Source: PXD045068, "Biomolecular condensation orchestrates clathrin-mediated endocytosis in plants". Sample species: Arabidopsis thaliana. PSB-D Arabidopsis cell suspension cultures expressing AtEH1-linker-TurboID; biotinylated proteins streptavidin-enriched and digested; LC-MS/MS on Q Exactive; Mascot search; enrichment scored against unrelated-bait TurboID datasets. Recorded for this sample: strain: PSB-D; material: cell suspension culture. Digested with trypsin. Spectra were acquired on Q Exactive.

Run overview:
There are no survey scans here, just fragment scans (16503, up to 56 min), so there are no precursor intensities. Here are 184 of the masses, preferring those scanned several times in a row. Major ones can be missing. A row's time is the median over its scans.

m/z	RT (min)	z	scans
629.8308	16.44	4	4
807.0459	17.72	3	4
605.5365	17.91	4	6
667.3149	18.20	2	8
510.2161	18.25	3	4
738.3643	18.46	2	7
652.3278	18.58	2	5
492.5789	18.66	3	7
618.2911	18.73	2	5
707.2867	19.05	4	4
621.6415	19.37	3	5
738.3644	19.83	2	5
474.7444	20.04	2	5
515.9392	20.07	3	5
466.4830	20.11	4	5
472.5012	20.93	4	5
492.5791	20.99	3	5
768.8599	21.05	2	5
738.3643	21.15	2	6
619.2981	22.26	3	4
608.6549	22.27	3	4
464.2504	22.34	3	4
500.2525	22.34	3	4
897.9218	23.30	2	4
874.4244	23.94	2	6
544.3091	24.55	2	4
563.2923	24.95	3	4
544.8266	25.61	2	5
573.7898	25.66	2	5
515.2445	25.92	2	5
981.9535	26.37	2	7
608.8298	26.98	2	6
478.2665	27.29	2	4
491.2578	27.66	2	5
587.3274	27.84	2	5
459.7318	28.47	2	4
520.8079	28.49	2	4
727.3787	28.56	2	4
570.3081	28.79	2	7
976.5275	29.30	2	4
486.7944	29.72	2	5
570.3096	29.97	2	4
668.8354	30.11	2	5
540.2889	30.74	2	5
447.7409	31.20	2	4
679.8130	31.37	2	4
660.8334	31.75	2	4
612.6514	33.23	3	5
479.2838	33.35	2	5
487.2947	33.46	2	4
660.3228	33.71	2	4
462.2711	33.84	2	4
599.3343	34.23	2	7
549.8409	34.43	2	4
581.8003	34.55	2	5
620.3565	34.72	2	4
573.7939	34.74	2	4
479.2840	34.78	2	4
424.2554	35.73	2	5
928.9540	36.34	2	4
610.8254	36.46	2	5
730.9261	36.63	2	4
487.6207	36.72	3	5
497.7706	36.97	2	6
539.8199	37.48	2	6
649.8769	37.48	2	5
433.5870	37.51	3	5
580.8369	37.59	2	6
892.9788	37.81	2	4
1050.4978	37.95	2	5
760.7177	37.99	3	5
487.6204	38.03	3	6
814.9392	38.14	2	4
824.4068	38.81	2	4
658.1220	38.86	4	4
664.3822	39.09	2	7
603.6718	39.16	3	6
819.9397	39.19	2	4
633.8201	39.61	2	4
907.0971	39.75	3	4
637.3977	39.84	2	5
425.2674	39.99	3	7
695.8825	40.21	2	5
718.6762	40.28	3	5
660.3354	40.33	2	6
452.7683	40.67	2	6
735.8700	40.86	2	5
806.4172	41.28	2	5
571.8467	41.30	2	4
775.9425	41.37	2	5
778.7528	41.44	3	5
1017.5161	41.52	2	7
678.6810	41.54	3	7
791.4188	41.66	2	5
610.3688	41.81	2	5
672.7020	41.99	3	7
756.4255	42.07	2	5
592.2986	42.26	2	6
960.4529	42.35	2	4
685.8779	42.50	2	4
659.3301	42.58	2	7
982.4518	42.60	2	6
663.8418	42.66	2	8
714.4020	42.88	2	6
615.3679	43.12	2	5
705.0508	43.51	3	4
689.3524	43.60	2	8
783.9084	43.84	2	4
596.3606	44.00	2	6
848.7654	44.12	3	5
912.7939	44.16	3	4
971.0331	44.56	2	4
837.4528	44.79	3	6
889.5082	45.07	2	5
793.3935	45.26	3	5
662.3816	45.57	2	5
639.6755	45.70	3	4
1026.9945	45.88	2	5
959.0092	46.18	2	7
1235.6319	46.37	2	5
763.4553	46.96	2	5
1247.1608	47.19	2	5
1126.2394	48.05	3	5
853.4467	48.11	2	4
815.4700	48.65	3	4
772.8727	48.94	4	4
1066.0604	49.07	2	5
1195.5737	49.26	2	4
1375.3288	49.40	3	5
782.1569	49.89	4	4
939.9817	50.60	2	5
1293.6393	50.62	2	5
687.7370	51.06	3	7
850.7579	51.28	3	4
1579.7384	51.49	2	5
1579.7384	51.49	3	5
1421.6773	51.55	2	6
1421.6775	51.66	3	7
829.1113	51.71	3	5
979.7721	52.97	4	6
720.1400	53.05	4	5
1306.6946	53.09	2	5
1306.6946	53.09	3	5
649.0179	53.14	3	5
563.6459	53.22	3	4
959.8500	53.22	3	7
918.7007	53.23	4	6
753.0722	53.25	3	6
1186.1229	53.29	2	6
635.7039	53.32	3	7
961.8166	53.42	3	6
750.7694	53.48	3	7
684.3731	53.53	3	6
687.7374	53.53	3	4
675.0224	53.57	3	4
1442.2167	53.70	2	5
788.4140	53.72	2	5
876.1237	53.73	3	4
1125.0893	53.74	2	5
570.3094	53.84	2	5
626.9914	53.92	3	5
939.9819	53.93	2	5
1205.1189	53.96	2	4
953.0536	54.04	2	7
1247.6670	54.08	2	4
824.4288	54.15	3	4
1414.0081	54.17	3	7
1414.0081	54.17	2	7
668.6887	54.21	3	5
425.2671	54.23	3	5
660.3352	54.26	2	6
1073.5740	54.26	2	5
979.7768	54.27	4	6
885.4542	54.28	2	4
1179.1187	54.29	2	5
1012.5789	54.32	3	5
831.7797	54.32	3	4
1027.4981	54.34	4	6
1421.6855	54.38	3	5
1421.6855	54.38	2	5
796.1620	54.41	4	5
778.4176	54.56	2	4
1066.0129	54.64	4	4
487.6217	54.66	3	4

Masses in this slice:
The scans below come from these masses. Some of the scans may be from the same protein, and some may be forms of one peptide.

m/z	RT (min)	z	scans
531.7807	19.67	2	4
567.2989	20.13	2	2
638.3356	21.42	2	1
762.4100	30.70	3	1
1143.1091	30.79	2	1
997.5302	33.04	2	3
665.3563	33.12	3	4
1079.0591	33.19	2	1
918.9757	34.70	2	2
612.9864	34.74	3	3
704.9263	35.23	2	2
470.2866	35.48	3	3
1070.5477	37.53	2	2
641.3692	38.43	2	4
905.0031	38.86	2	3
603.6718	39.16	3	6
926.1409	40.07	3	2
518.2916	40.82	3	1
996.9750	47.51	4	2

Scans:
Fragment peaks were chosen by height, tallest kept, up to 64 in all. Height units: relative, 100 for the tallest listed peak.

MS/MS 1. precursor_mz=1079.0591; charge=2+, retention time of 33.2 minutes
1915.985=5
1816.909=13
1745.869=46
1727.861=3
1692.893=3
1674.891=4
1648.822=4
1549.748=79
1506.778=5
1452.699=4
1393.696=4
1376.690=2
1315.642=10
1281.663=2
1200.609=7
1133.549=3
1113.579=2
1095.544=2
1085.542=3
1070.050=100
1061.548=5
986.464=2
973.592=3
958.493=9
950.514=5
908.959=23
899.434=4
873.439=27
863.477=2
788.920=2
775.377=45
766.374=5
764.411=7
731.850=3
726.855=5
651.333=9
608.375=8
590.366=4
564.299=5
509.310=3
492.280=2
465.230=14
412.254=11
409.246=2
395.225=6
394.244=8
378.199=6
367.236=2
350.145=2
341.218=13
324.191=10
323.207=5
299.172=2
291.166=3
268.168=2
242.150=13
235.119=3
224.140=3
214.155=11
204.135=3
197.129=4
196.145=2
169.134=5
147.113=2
Peptide: QIVAPVPHDSYSVLSVSSSGK
Est. probability: 99%
Protein: Transducin/WD40 repeat-like superfamily protein (TWD40-2, F4KIH8)
Annotated peaks:
ion	m/z
parent-H2O++	1070.050
y15	1549.748
y17	1745.869
y15++	775.377
y17++	873.439
y18++	908.959
y5	465.230
y18	1816.909
b3	341.218
b2	242.150
b4	412.254
a2	214.155
y13	1315.642
b3-NH3	324.191
y19++	958.493
y7	651.333
b4-H2O	394.244
b6	608.375
y8	764.411
y12	1200.609
y4	378.199
b4-NH3	395.225
internal-PV-CO	169.134
y14++	726.855
b3-H2O	323.207
y10	950.514
y6	564.299
b14	1506.778
y19	1915.985
y15-H2O++	766.374
y14	1452.699
b16-H2O	1674.891
b13	1393.696
internal-PV	197.129
b6-H2O	590.366
y16	1648.822
y17-H2O	1727.861
b16	1692.893
y3	291.166
b5	509.310
y2	204.135
b2-H2O	224.140
internal-PH	235.119
y9	863.477
internal-VAP	268.168
internal-VAPV	367.236
y11	1113.579
b5-NH3	492.280
internal-PHD	350.145
b13-NH3	1376.690
y1	147.113

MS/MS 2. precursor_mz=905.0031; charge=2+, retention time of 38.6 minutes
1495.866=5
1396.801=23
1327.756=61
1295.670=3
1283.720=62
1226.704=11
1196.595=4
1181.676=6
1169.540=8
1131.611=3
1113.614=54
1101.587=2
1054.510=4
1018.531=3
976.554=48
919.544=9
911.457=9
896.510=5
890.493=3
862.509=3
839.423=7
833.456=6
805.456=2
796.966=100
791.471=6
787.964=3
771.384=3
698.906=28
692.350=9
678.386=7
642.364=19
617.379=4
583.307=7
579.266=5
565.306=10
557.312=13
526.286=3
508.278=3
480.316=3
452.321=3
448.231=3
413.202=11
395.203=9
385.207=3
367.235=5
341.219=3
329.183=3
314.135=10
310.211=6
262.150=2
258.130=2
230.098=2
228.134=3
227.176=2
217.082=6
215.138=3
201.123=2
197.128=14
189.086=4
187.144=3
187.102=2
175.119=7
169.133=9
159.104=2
Peptide: SEPVIGLHGGALLGIGYR
Est. probability: 99%
Protein: Transducin/WD40 repeat-like superfamily protein (TWD40-2, F4KIH8)
Annotated peaks:
ion	m/z
y16++	796.966
y13	1283.720
y11	1113.614
y10	976.554
y14++	698.906
y14	1396.801
y13++	642.364
internal-PV	197.128
y11++	557.312
b4	413.202
y12	1226.704
b3	314.135
y5	565.306
y9	919.544
internal-PV-CO	169.133
y3	395.203
y6	678.386
y1	175.119
b6	583.307
b8	833.456
b2	217.082
internal-PVI	310.211
y7	791.471
internal-PVIG	367.235
y15	1495.866
a2	189.086
internal-PVIGLH	617.379
internal-GIG	228.134
b11	1018.531
b5	526.286
internal-LGIG	341.219
y8	862.509
a4	385.207
b12	1131.611
internal-PVIGL	480.316
a8	805.456
internal-LL	227.176

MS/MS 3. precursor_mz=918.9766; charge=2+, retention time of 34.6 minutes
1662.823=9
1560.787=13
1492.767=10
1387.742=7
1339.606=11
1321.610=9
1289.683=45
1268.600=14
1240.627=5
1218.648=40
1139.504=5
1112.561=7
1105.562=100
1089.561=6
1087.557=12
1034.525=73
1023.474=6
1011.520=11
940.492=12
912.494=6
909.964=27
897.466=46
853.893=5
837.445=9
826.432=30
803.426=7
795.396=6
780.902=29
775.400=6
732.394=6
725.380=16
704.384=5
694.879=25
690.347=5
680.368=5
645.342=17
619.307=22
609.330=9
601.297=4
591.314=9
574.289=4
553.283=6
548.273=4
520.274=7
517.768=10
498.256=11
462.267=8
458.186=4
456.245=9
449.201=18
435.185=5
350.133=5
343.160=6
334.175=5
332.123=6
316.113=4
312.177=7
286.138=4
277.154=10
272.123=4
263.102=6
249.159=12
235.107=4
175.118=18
Peptide: YLGDVAIAHATGAVWHR
Est. probability: 99%
Protein: Transducin/WD40 repeat-like superfamily protein (TWD40-2, F4KIH8)
Annotated peaks:
ion	m/z
y10	1105.562
y9	1034.525
y8	897.466
y12	1289.683
y11	1218.648
y7	826.432
y15++	780.902
parent-H2O++	909.964
y13++	694.879
b6	619.307
y1	175.118
b4	449.201
y12++	645.342
y6	725.380
y15	1560.787
b9	940.492
y10-H2O	1087.557
a2	249.159
b10	1011.520
y3	498.256
b2	277.154
y9++	517.768
y16++	837.445
b16	1662.823
a6	591.314
b11	1112.561
a5	520.274
b8	803.426
y2	312.177
internal-GDVA	343.160
b7	732.394
y10++	553.283
a9	912.494
b3	334.175
b13	1240.627
b5	548.273
internal-LGD	286.138
internal-GDV	272.123
b6-H2O	601.297

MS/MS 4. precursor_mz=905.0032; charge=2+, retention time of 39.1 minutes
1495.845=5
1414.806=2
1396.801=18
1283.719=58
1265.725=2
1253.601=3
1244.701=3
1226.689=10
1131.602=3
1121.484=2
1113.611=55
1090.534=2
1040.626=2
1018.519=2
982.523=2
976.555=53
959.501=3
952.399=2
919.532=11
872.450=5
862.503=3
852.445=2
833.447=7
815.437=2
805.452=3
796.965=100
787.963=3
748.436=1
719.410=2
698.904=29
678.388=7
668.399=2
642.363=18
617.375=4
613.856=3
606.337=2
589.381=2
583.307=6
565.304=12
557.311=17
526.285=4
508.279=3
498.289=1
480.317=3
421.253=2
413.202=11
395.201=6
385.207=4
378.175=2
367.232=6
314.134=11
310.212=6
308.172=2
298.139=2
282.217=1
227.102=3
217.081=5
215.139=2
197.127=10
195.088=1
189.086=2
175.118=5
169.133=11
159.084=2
Same precursor as scan 2 and at about the same time. Shared peaks include scan 2's y11, y11++, y12, y13, y13++, y14, y14++ and y16++.
Peptide: SEPVIGLHGGALLGIGYR
Est. probability: 99%
Protein: Transducin/WD40 repeat-like superfamily protein (TWD40-2, F4KIH8)
Annotated peaks:
ion	m/z
y16++	796.965
y13	1283.719
y11	1113.611
y10	976.555
y14++	698.904
y13++	642.363
y14	1396.801
y11++	557.311
y5	565.304
b4	413.202
y9	919.532
internal-PV-CO	169.133
b3	314.134
y12	1226.689
internal-PV	197.127
y6	678.388
b8	833.447
internal-PVI	310.212
y3	395.201
b6	583.307
internal-PVIG	367.232
b2	217.081
b9-H2O	872.450
y1	175.118
internal-PVIGLH	617.375
a4	385.207
b5	526.285
y4	508.279
y12++	613.856
internal-PVIGL	480.317
y8	862.503
b13	1244.701
a8	805.452
internal-EP	227.102
b12	1131.602
b8-H2O	815.437
a2	189.086
internal-IGLH	421.253
b11	1018.519
y3-NH3	378.175
internal-GLH	308.172
b15	1414.806
y15++	748.436
a5	498.289
internal-HG	195.088

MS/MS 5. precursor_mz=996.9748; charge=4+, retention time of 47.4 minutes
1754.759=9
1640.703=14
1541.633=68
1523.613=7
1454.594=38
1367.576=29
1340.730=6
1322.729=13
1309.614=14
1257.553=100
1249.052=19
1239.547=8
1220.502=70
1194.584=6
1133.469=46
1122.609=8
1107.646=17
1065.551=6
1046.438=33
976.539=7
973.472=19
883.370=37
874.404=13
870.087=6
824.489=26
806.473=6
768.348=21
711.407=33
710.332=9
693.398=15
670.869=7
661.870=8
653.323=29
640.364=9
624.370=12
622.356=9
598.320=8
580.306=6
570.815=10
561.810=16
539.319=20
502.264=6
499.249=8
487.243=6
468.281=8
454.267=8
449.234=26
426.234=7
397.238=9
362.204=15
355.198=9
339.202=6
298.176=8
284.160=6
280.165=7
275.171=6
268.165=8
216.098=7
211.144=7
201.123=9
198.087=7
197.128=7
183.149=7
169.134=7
Peptide: ISPVAATAISTIQSMPLSGFGNSNVSSFSSYDDGFSSQK
Est. probability: 99%
Protein: Transducin/WD40 repeat-like superfamily protein (TWD40-2, F4KIH8)
Annotated peaks:
ion	m/z
y24++	1257.553
y11	1220.502
y14	1541.633
y10	1133.469
y13	1454.594
y8	883.370
b8	711.407
y9	1046.438
y6	653.323
y12	1367.576
b9	824.489
y4	449.234
y7	768.348
b6	539.319
y24-NH3++	1249.052
b12-H2O	1107.646
b8-H2O	693.398
y3	362.204
y15	1640.703
b14-H2O	1322.729
b2	201.123
b7-H2O	622.356
y16	1754.759
internal-SPVA	355.198
b7	640.364
b4	397.238
b5	468.281
b3	298.176
internal-PVA	268.165
b3-H2O	280.165
internal-PL	211.144
internal-QS-H2O	198.087
y14-H2O	1523.613
internal-PL-CO	183.149
internal-PV-CO	169.134
internal-PV	197.128
internal-QS	216.098
internal-SPV	284.160
internal-PVAA	339.202
internal-PLSGF	502.264
y2	275.171
b14	1340.730
b9-H2O	806.473

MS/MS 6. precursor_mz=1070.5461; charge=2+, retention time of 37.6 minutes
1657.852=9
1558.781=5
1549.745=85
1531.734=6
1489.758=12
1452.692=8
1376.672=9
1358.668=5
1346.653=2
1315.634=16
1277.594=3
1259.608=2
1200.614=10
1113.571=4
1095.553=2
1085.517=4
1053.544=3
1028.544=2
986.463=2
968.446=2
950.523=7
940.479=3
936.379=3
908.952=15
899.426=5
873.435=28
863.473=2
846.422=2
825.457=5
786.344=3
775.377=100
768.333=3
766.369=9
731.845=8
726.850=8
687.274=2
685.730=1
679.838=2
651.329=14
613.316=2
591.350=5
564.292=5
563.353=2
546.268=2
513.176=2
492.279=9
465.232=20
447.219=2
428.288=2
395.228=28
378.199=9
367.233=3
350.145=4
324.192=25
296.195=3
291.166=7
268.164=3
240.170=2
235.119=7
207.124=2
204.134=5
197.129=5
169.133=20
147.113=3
Against scan 1, the neutral mass is about 17.03 Da lighter. The peaks in common include scan 1's y12, y13, y14, y14++, y15, y15++, y17++ and y18++. Shifted by that mass: that scan's b3 to 324.192, b4 to 395.228, b5 to 492.279, b6 to 591.350, b13 to 1376.672.
Peptide: [Gln->pyro-Glu]-QIVAPVPHDSYSVLSVSSSGK
Est. probability: 99%
Protein: Transducin/WD40 repeat-like superfamily protein (TWD40-2, F4KIH8)
Annotated peaks:
ion	m/z
y15++	775.377
y15	1549.745
b4	395.228
y17++	873.435
b3	324.192
y5	465.232
y13	1315.634
y18++	908.952
y7	651.329
b14	1489.758
y12	1200.614
b5	492.279
y15-H2O++	766.369
y4	378.199
b13	1376.672
b16-H2O	1657.852
y14	1452.692
y14++	726.850
y10	950.523
y3	291.166
internal-PH	235.119
y15-H2O	1531.734
b6	591.350
y6	564.292
b15-H2O	1558.781
b8	825.457
y2	204.134
b13-H2O	1358.668
a2	197.129
y11	1113.571
internal-PHD	350.145
a4	367.233
b12	1277.594
internal-VAP	268.164
b9	940.479
a3	296.195
y1	147.113
a6	563.353
b13-H2O++	679.838
b12-H2O	1259.608
internal-PH-CO	207.124
internal-PHDSYS	687.274
y5-H2O	447.219
internal-PVPHD	546.268
y11-H2O	1095.553
y9	863.473

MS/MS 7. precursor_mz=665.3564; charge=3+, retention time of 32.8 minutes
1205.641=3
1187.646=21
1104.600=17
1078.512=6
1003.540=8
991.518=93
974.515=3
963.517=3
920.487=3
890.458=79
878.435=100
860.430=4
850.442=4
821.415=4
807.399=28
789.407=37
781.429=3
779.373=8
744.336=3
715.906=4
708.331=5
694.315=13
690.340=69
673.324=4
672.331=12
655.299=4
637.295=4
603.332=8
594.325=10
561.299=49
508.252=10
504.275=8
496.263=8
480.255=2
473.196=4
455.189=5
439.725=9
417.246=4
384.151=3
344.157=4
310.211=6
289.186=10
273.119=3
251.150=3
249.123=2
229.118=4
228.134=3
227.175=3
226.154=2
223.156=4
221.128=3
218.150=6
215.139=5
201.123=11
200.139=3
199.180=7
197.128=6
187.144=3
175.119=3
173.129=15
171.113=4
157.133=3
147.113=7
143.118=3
Peptide: AVAEHGELALITVEGSQAAK
Est. probability: 99%
Protein: Transducin/WD40 repeat-like superfamily protein (TWD40-2, F4KIH8)
Annotated peaks:
ion	m/z
b9	878.435
b10	991.518
y9	890.458
y7	690.340
y6	561.299
y8	789.407
b8	807.399
b11	1104.600
b7	694.315
y7-H2O	672.331
y2-NH3	201.123
y3	289.186
b5	508.252
b9++	439.725
y5	504.275
y10	1003.540
b12++	603.332
b10++	496.263
internal-LI-CO	199.180
y1	147.113
y2	218.150
internal-IT-H2O	197.128
internal-IT	215.139
internal-VE	229.118
b2	171.113
y4	417.246
a9	850.442
b9-H2O	860.430
internal-GSQA	344.157
internal-GSQ	273.119
internal-LI	227.175
y2-H2O	200.139
internal-IT-CO	187.144
a2	143.118
b12	1205.641
a5	480.255

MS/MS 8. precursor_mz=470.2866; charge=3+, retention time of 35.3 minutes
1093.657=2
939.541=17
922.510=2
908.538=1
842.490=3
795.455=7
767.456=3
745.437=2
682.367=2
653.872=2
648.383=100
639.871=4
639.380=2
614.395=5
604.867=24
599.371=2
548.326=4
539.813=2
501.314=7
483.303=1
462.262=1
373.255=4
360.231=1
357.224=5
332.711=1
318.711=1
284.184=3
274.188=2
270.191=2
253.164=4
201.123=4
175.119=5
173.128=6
Peptide: ISLRPPMLQVVR
Est. probability: 99%
Protein: Transducin/WD40 repeat-like superfamily protein (TWD40-2, F4KIH8)
Annotated peaks:
ion	m/z
y11++	648.383
y10++	604.867
y8	939.541
y4	501.314
b7	795.455
a2	173.128
y5	614.395
y1	175.119
internal-SLR	357.224
y9++	548.326
y11-NH3++	639.871
b2	201.123
y3	373.255
b5++	284.184
a7	767.456
y7	842.490
y2	274.188
y8-NH3	922.510
y9-NH3++	539.813
y6	745.437
y11-H2O++	639.380
internal-LR	270.191
y4-H2O	483.303
b6++	332.711
b8	908.538

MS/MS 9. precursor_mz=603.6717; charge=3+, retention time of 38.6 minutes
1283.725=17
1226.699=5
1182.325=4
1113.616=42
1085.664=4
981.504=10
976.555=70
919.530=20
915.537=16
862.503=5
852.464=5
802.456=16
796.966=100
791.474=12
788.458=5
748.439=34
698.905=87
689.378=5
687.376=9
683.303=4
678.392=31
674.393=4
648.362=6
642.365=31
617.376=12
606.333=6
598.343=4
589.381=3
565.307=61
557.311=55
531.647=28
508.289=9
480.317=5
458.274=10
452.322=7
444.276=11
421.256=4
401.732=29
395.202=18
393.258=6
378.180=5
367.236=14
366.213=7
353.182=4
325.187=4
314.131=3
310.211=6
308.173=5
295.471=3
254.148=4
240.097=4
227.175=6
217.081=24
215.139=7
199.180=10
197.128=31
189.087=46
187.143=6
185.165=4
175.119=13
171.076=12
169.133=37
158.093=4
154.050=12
The same neutral mass as scan 4, in a different charge state and at about the same time. The peaks in common include scan 4's y11, y11++, y12, y13, y13++, y14++, y15++ and y16++.
Peptide: SEPVIGLHGGALLGIGYR
Est. probability: 99%
Protein: Transducin/WD40 repeat-like superfamily protein (TWD40-2, F4KIH8)
Annotated peaks:
ion	m/z
y16++	796.966
y14++	698.905
y10	976.555
y5	565.307
y11++	557.311
a2	189.087
y11	1113.616
internal-PV-CO	169.133
y15++	748.439
y6	678.392
y13++	642.365
internal-PV	197.128
y16+++	531.647
b2	217.081
y9	919.530
y3	395.202
y13	1283.725
internal-PVIG	367.236
y1	175.119
y7	791.474
internal-PVIGLH	617.376
internal-LL-CO	199.180
y4	508.289
internal-LL	227.175
internal-PVI	310.211
y12	1226.699
internal-GLH	308.173
y16-NH3++	788.458
y3-NH3	378.180
internal-PVIGL	480.317
internal-IGLH	421.256
y1-NH3	158.093
b3	314.131

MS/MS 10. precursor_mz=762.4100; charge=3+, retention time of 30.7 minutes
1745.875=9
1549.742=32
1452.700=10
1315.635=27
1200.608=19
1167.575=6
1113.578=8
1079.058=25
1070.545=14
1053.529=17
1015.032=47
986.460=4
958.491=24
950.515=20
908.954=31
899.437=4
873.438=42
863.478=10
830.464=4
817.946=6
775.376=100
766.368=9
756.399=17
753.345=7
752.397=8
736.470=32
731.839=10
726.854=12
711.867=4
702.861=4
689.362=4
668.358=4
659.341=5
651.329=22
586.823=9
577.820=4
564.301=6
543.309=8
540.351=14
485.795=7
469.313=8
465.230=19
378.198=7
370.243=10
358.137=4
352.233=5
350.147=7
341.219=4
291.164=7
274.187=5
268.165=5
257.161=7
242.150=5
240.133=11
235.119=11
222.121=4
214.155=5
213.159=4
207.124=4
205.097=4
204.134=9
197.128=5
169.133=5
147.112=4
Relative to scan 1, this peptide measures about 128.10 Da heavier. Recurring here: that scan's y14, y14++, y15, y15++, y17, y17++, y18++ and y19++. Moved by the same mass: scan 1's b3 to 469.313 (b4 here), b4 to 540.351 (b5 here), b6 to 736.470 (b7 here).
Peptide: KQIVAPVPHDSYSVLSVSSSGK
Est. probability: 99%
Protein: Transducin/WD40 repeat-like superfamily protein (TWD40-2, F4KIH8)
Annotated peaks:
ion	m/z
y15++	775.376
y20++	1015.032
y17++	873.438
y15	1549.742
b7	736.470
y18++	908.954
y13	1315.635
y21++	1079.058
y19++	958.491
y7	651.329
y10	950.515
y12	1200.608
y5	465.230
parent-H2O+++	756.399
y21-NH3++	1070.545
b5	540.351
y14++	726.854
b2-NH3	240.133
internal-PH	235.119
b3	370.243
y14	1452.700
y9	863.478
y15-H2O++	766.368
y2	204.134
y17	1745.875
b11++	586.823
b10++	543.309
b4	469.313
b14-H2O++	752.397
y11	1113.578
y4	378.198
b2	257.161
b9++	485.795
y3	291.164
internal-PHD	350.147
b15++	817.946
y6	564.301
internal-PV-CO	169.133
internal-QI-CO	214.155
internal-QI	242.150
internal-VAP	268.165
internal-PV	197.128
b3-H2O	352.233
b13++	711.867
internal-PH-CO	207.124
b11-H2O++	577.820
b13-H2O++	702.861
internal-IV	213.159
y1	147.112
b12++	668.358
internal-QIV	341.219

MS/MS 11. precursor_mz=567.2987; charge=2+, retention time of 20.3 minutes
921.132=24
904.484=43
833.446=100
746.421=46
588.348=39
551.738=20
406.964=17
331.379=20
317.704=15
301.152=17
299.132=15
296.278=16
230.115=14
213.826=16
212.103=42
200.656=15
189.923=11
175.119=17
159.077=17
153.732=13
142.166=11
Peptide: ASAASSASVQVR
Est. probability: 99%
Protein: Transducin/WD40 repeat-like superfamily protein (TWD40-2, F4KIH8)
Annotated peaks:
ion	m/z
y8	833.446
y7	746.421
y9	904.484
b3-H2O	212.103
y5	588.348
b2	159.077
y1	175.119
b4	301.152
b3	230.115

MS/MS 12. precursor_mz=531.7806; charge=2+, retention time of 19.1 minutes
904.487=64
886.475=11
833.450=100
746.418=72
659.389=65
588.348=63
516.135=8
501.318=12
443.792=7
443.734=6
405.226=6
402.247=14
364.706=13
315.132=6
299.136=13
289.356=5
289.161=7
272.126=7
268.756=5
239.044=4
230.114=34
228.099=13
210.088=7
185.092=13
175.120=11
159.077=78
Against scan 11, the neutral mass is about 71.04 Da lighter. The peaks in common include scan 11's y1, y5, y7, y8 and y9. Moved by the same mass: that scan's b3 to 159.077 (b2 here), b4 to 230.114 (b3 here).
Peptide: SAASSASVQVR
Est. probability: 99%
Protein: Transducin/WD40 repeat-like superfamily protein (TWD40-2, F4KIH8)
Annotated peaks:
ion	m/z
y8	833.450
b2	159.077
y7	746.418
y6	659.389
y9	904.487
y5	588.348
b3	230.114
y3	402.247
b4-H2O	299.136
y7-H2O++	364.706
y4	501.318
y1	175.120
y9-H2O	886.475

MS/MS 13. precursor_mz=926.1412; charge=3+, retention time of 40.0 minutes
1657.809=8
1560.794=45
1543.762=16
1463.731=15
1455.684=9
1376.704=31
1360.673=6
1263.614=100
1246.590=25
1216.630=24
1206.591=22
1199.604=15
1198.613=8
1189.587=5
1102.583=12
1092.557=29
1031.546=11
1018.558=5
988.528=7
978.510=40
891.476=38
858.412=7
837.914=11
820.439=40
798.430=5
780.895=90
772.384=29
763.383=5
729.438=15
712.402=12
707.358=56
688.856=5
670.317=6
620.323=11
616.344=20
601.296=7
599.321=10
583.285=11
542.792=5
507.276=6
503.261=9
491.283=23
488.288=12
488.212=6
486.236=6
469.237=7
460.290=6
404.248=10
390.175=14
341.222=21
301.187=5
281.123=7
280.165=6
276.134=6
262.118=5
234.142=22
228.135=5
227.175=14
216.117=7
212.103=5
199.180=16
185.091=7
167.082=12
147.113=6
Peptide: LLNFQLSNTANPSLGNNSALSESGLSK
Est. probability: 99%
Protein: Transducin/WD40 repeat-like superfamily protein (TWD40-2, F4KIH8)
Annotated peaks:
ion	m/z
y13	1263.614
y16++	780.895
y7	707.358
y16	1560.794
y8	820.439
y10	978.510
y9	891.476
y14	1376.704
y11	1092.557
y16-NH3++	772.384
y13-NH3	1246.590
b11	1216.630
y5	491.283
y2	234.142
y12	1206.591
b3	341.222
b5	616.344
y16-NH3	1543.762
a2	199.180
b11-NH3	1199.604
y15	1463.731
b6	729.438
internal-NFQ	390.175
b2	227.175
b6-NH3	712.402
internal-PS-H2O	167.082
b4	488.288
b10	1102.583
internal-PSLGNN	583.285
y17++	837.914
b9	1031.546
y6	620.323
y4	404.248
b5-NH3	599.321
internal-LNFQ	503.261
y17-NH3	1657.809
b11-H2O	1198.613
internal-PS	185.091
internal-PSLGN	469.237
internal-FQ	276.134
a4	460.290
y1	147.113
y12-NH3	1189.587
internal-NP	212.103
y14++	688.856
internal-NF	262.118
internal-LN	228.135

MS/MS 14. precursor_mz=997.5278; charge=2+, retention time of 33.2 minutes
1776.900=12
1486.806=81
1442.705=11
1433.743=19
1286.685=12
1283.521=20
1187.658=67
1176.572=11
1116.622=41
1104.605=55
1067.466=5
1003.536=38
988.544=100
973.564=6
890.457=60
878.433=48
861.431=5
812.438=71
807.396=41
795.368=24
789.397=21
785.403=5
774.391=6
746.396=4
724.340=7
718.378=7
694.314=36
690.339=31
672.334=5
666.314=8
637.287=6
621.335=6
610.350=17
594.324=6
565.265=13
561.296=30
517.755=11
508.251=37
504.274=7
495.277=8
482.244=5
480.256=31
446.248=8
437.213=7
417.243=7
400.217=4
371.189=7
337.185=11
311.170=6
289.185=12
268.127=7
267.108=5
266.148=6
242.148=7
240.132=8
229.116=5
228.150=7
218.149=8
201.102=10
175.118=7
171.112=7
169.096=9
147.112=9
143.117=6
Same neutral mass as scan 7, in a different charge state and at about the same time. Recurring here: that scan's y3, y4, y5, y6, y7, y8, y9 and y10.
Peptide: AVAEHGELALITVEGSQAAK
Est. probability: 99%
Protein: Transducin/WD40 repeat-like superfamily protein (TWD40-2, F4KIH8)
Annotated peaks:
ion	m/z
y15	1486.806
y16++	812.438
y12	1187.658
y9	890.457
b11	1104.605
b9	878.433
y11	1116.622
b8	807.396
y10	1003.536
b5	508.251
b7	694.314
y7	690.339
a5	480.256
y6	561.296
y8	789.397
b14	1433.743
b6	565.265
b18	1776.900
y3	289.185
y1	147.112
y2	218.149
a7	666.314
internal-VAEH	437.213
y5	504.274
y4	417.243
b2	171.112
b3	242.148
b4	371.189
y12++	594.324
a2	143.117
internal-EH	267.108
y7-H2O	672.334
internal-VE	229.116
y4-NH3	400.217

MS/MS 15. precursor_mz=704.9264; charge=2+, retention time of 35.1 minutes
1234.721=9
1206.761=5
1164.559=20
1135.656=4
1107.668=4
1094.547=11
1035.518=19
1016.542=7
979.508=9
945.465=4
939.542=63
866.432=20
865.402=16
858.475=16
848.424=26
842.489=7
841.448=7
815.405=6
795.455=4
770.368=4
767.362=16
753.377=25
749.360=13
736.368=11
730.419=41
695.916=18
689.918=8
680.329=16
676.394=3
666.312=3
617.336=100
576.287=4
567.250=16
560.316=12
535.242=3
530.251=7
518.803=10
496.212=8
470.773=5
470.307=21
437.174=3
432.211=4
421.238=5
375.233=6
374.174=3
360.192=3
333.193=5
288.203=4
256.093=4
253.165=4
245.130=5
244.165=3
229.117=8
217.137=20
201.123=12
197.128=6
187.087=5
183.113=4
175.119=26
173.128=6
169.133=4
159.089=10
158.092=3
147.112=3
The same neutral mass as scan 8, in a different charge state and at about the same time. The peaks in common include that scan's b2, b7, y1, y7 and y8.
Peptide: ISLRPPMLQVVR
Est. probability: 99%
Protein: Transducin/WD40 repeat-like superfamily protein (TWD40-2, F4KIH8)
Annotated peaks:
ion	m/z
y8	939.542
y1	175.119
b4	470.307
parent-H2O++	695.916
b2	201.123
b9++	518.803
b11	1234.721
y7	842.489
a2	173.128
b10	1135.656
b2-H2O	183.113
b7	795.455
a10	1107.668
y1-NH3	158.092

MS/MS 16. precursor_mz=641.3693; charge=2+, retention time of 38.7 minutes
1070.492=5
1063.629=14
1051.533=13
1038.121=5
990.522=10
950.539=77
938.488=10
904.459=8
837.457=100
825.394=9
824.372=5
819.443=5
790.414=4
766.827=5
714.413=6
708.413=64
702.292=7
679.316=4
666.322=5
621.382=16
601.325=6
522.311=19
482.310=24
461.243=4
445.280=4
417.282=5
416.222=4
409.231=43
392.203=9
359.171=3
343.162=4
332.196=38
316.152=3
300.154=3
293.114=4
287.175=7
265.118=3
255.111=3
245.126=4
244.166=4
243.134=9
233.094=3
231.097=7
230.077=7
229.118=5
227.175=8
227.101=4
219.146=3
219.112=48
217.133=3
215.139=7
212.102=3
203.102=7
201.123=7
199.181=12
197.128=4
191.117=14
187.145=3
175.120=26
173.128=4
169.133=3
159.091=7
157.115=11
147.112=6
Peptide: FAILESVLPHR
Est. probability: 99%
Protein: Transducin/WD40 repeat-like superfamily protein (TWD40-2, F4KIH8)
Annotated peaks:
ion	m/z
y7	837.457
y8	950.539
y6	708.413
b2	219.112
y3	409.231
b3	332.196
y1	175.120
y4	522.311
y5	621.382
a2	191.117
y9	1063.629
internal-IL-CO	199.181
y3-NH3	392.203
internal-LE	243.134
internal-IL	227.175
internal-LE-CO	215.139
a4	417.282
y7-H2O	819.443
b4	445.280
internal-ESV	316.152

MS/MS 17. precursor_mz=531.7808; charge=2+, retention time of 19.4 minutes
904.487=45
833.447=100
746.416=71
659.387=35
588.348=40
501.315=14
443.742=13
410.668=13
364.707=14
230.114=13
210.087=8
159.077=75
The same precursor as scan 12 and at about the same time. Recurring here: scan 12's b2, b3, y4, y5, y6, y7, y8 and y9.
Peptide: SAASSASVQVR
Est. probability: 99%
Protein: Transducin/WD40 repeat-like superfamily protein (TWD40-2, F4KIH8)
Annotated peaks:
ion	m/z
y8	833.447
b2	159.077
y7	746.416
y9	904.487
y5	588.348
y6	659.387
y4	501.315
y7-H2O++	364.707
b3	230.114
y9-H2O++	443.742

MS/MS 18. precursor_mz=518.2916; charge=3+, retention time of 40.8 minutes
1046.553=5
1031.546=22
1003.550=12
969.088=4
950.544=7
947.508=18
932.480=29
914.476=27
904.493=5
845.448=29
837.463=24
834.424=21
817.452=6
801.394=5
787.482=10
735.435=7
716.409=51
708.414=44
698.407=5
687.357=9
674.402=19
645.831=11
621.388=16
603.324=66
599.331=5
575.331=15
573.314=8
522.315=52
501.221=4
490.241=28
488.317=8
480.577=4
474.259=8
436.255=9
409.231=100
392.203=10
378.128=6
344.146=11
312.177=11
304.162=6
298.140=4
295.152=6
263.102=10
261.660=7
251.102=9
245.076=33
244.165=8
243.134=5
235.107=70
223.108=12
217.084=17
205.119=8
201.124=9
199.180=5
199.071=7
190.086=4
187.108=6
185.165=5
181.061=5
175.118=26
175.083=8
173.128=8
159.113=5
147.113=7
Against scan 16, this peptide measures about 271.13 Da heavier. Shared peaks include that scan's y1, y3, y4, y5, y6, y7 and y8. Moved by the same mass: scan 16's b2 to 490.241 (b4 here), b3 to 603.324 (b5 here), b4 to 716.409 (b6 here).
Peptide: DRFAILESVLPHR
Est. probability: 99%
Protein: Transducin/WD40 repeat-like superfamily protein (TWD40-2, F4KIH8)
Annotated peaks:
ion	m/z
y3	409.231
b5	603.324
y4	522.315
b6	716.409
y6	708.414
b7	845.448
b8	932.480
b4	490.241
b8-H2O	914.476
y1	175.118
y7	837.463
b9	1031.546
y5	621.388
a5	575.331
a9	1003.550
y2	312.177
y3-NH3	392.203
y3++	205.119
y8	950.544
y4++	261.660
a7	817.452
y2-NH3	295.152
internal-SV	187.108
a8	904.493
internal-SV-CO	159.113
internal-LE	243.134
Likely co-fragmented peptide: DFDEVLFNHFAAK (3+, m/z 518.25): y1 147.113, b2 263.102, b3 378.128, y4 436.255, y5 573.314, y6 687.357, y7 834.424, y8 947.508

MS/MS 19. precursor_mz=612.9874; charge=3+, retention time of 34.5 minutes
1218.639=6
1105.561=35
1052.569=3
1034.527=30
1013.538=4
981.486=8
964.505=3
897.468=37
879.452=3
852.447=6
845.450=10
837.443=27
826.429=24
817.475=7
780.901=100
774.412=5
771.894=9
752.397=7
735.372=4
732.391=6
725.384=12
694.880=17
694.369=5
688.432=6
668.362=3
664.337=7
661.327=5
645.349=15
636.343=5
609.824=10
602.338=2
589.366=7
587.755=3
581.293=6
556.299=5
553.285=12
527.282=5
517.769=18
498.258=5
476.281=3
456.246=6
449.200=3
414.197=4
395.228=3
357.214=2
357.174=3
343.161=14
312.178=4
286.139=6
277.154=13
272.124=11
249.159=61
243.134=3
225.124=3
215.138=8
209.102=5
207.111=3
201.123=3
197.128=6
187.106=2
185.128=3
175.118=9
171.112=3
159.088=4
Same neutral mass as scan 3, at another charge and at about the same time. The peaks in common include that scan's y9++, y10, y10++, y11, y12++, y13++, y15++ and y16++.
Peptide: YLGDVAIAHATGAVWHR
Est. probability: 99%
Protein: Transducin/WD40 repeat-like superfamily protein (TWD40-2, F4KIH8)
Annotated peaks:
ion	m/z
y15++	780.901
a2	249.159
y8	897.468
y10	1105.561
y9	1034.527
y16++	837.443
y7	826.429
y9++	517.769
y13++	694.880
y12++	645.349
internal-GDVA	343.161
b2	277.154
y6	725.384
y10++	553.285
internal-GDV	272.124
y11++	609.824
y1	175.118
y15-H2O++	771.894
y14++	752.397
internal-LGD	286.139
y11	1218.639
b7	732.391
internal-AH	209.102
y12-H2O++	636.343
y3	498.258
y2	312.178
internal-LG	171.112
y8-H2O	879.452
y5	668.362
internal-AI	185.128
b4	449.200

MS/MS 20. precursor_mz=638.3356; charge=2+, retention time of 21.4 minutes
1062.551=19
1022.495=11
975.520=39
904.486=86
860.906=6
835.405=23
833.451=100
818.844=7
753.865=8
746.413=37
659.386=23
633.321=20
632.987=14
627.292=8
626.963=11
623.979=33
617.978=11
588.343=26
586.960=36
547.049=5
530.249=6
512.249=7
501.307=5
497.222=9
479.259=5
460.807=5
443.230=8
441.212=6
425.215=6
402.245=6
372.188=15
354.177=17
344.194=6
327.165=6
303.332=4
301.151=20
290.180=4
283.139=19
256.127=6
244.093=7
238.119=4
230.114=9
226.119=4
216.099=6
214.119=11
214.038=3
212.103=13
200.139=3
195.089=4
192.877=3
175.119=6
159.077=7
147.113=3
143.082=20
Against scan 11, the neutral mass is about 142.07 Da heavier. The peaks in common include scan 11's y1, y5, y7, y8 and y9. Shifted by that mass: scan 11's b2 to 301.151 (b4 here), b3 to 372.188 (b5 here), b4 to 443.230 (b6 here).
Peptide: AAASAASSASVQVR
Est. probability: 99%
Protein: Transducin/WD40 repeat-like superfamily protein (TWD40-2, F4KIH8)
Annotated peaks:
ion	m/z
y8	833.451
y9	904.486
y10	975.520
y7	746.413
y5	588.343
y6	659.386
b4	301.151
b2	143.082
b4-H2O	283.139
y11	1062.551
b5-H2O	354.177
b5	372.188
internal-AAS-H2O	212.103
b3	214.119
internal-AAS	230.114
b6	443.230
internal-AS	159.077
b7-H2O	512.249
a5	344.194
y3	402.245
y1	175.119
b6-H2O	425.215
b7	530.249
y4	501.307
y10-H2O++	479.259

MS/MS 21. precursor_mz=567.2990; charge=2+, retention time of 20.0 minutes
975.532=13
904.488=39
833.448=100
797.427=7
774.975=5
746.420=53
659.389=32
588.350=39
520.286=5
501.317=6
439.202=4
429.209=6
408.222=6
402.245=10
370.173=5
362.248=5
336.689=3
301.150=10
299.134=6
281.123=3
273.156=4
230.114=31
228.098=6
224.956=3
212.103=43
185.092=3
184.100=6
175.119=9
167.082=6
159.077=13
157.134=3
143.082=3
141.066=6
Same precursor as scan 11 and at about the same time. The peaks in common include that scan's b2, b3, b4, y1, y5, y7, y8 and y9.
Peptide: ASAASSASVQVR
Est. probability: 99%
Protein: Transducin/WD40 repeat-like superfamily protein (TWD40-2, F4KIH8)
Annotated peaks:
ion	m/z
y8	833.448
y7	746.420
b3-H2O	212.103
y5	588.350
y9	904.488
y6	659.389
b3	230.114
y10	975.532
b2	159.077
b4	301.150
y3	402.245
y1	175.119
y4	501.317
b2-H2O	141.066
y8-H2O++	408.222
b5-H2O	370.173
a4	273.156
internal-AA	143.082

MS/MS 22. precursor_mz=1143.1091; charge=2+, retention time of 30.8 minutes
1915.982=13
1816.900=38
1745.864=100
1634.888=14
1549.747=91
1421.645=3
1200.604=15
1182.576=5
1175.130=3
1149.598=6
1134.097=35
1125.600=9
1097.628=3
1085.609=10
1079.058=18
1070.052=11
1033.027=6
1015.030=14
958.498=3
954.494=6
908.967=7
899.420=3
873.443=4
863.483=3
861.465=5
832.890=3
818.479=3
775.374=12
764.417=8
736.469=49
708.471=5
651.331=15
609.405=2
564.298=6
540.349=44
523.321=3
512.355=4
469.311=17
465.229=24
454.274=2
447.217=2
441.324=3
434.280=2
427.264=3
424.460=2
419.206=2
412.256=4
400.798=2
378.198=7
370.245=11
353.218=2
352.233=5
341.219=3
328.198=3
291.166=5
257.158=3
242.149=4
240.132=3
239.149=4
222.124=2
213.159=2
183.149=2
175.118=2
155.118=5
Same neutral mass as scan 10, in a different charge state and at about the same time. Recurring here: scan 10's y15, y15++, y17, y17++, y18++, y19++, y20++ and y21++.
Peptide: KQIVAPVPHDSYSVLSVSSSGK
Est. probability: 99%
Protein: Transducin/WD40 repeat-like superfamily protein (TWD40-2, F4KIH8)
Annotated peaks:
ion	m/z
y17	1745.864
y15	1549.747
b7	736.469
b5	540.349
y18	1816.900
parent-H2O++	1134.097
y5	465.229
y21++	1079.058
b4	469.311
y12	1200.604
y7	651.331
b15	1634.888
y20++	1015.030
y19	1915.982
y15++	775.374
b21++	1070.052
b3	370.245
b10	1085.609
y8	764.417
y18++	908.967
y4	378.198
b20-NH3++	1033.027
y6	564.298
b3-H2O	352.233
y3	291.166
b16++	861.465
a7	708.471
y17++	873.443
internal-QI	242.149
a5	512.355
b2-H2O	239.149
internal-QIVA	412.256
b2	257.158
y19++	958.498
b2-NH3	240.132
y9	863.483
b5-NH3	523.321
internal-QIV	341.219
b3-NH3	353.218
y5-H2O	447.217
internal-IV	213.159

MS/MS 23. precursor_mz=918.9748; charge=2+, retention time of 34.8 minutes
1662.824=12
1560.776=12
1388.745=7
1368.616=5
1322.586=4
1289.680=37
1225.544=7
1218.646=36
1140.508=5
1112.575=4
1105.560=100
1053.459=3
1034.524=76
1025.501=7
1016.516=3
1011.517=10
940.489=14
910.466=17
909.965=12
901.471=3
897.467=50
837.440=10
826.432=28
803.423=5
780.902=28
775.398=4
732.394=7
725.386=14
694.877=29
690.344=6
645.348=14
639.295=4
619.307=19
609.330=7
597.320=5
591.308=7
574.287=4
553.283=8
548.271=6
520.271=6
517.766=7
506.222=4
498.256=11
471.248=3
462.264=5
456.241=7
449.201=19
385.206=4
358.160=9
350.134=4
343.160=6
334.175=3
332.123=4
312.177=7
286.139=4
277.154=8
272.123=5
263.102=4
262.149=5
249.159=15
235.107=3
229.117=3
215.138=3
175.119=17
The same precursor as scan 3 and at about the same time. Shared peaks include scan 3's y10++, y11, y12, y12++, y13++, y15, y15++ and y16++.
Peptide: YLGDVAIAHATGAVWHR
Est. probability: 99%
Protein: Transducin/WD40 repeat-like superfamily protein (TWD40-2, F4KIH8)
Annotated peaks:
ion	m/z
y10	1105.560
y9	1034.524
y8	897.467
y12	1289.680
y11	1218.646
y13++	694.877
y15++	780.902
y7	826.432
b4	449.201
b6	619.307
parent-NH3++	910.466
y1	175.119
a2	249.159
y6	725.386
b9	940.489
y12++	645.348
y15	1560.776
b16	1662.824
parent-H2O++	909.965
y3	498.256
b10	1011.517
y16++	837.440
y10++	553.283
b2	277.154
a6	591.308
y9++	517.766
b7	732.394
y13	1388.745
y2	312.177
b5	548.271
a5	520.271
internal-GDVA	343.160
b8	803.423
y4	597.320
internal-GDV	272.123
internal-LGD	286.139
internal-LGDV	385.206
b11	1112.575
b3	334.175
y9-H2O	1016.516

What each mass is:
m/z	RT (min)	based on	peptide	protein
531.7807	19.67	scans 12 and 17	SAASSASVQVR	TWD40-2
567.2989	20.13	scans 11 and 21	ASAASSASVQVR	TWD40-2
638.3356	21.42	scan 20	AAASAASSASVQVR	TWD40-2
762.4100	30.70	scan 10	KQIVAPVPHDSYSVLSVSSSGK	TWD40-2
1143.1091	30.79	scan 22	KQIVAPVPHDSYSVLSVSSSGK	TWD40-2
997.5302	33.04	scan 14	AVAEHGELALITVEGSQAAK	TWD40-2
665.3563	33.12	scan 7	AVAEHGELALITVEGSQAAK	TWD40-2
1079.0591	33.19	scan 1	QIVAPVPHDSYSVLSVSSSGK	TWD40-2
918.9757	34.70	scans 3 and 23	YLGDVAIAHATGAVWHR	TWD40-2
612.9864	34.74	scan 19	YLGDVAIAHATGAVWHR	TWD40-2
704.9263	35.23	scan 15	ISLRPPMLQVVR	TWD40-2
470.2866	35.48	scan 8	ISLRPPMLQVVR	TWD40-2
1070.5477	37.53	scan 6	[Gln->pyro-Glu]-QIVAPVPHDSYSVLSVSSSGK	TWD40-2
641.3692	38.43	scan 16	FAILESVLPHR	TWD40-2
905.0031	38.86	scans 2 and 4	SEPVIGLHGGALLGIGYR	TWD40-2
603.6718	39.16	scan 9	SEPVIGLHGGALLGIGYR	TWD40-2
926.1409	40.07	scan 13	LLNFQLSNTANPSLGNNSALSESGLSK	TWD40-2
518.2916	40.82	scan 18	DRFAILESVLPHR	TWD40-2
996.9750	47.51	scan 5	ISPVAATAISTIQSMPLSGFGNSNVSSFSSYDDGFSSQK	TWD40-2

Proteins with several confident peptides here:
- Scans 1, 2, 3, 4, 5, 6, 7, 8, 9, 10, 11, 12, 13, 14, 15, 16, 17, 18, 19, 20, 21, 22 and 23: 13 peptides of Transducin/WD40 repeat-like superfamily protein (TWD40-2, F4KIH8). These scans cover residues 430-456, 470-491, 529-541, 566-579, 598-615, 620-658, 716-732, 775-794 and 798-809 of its 1377 residues.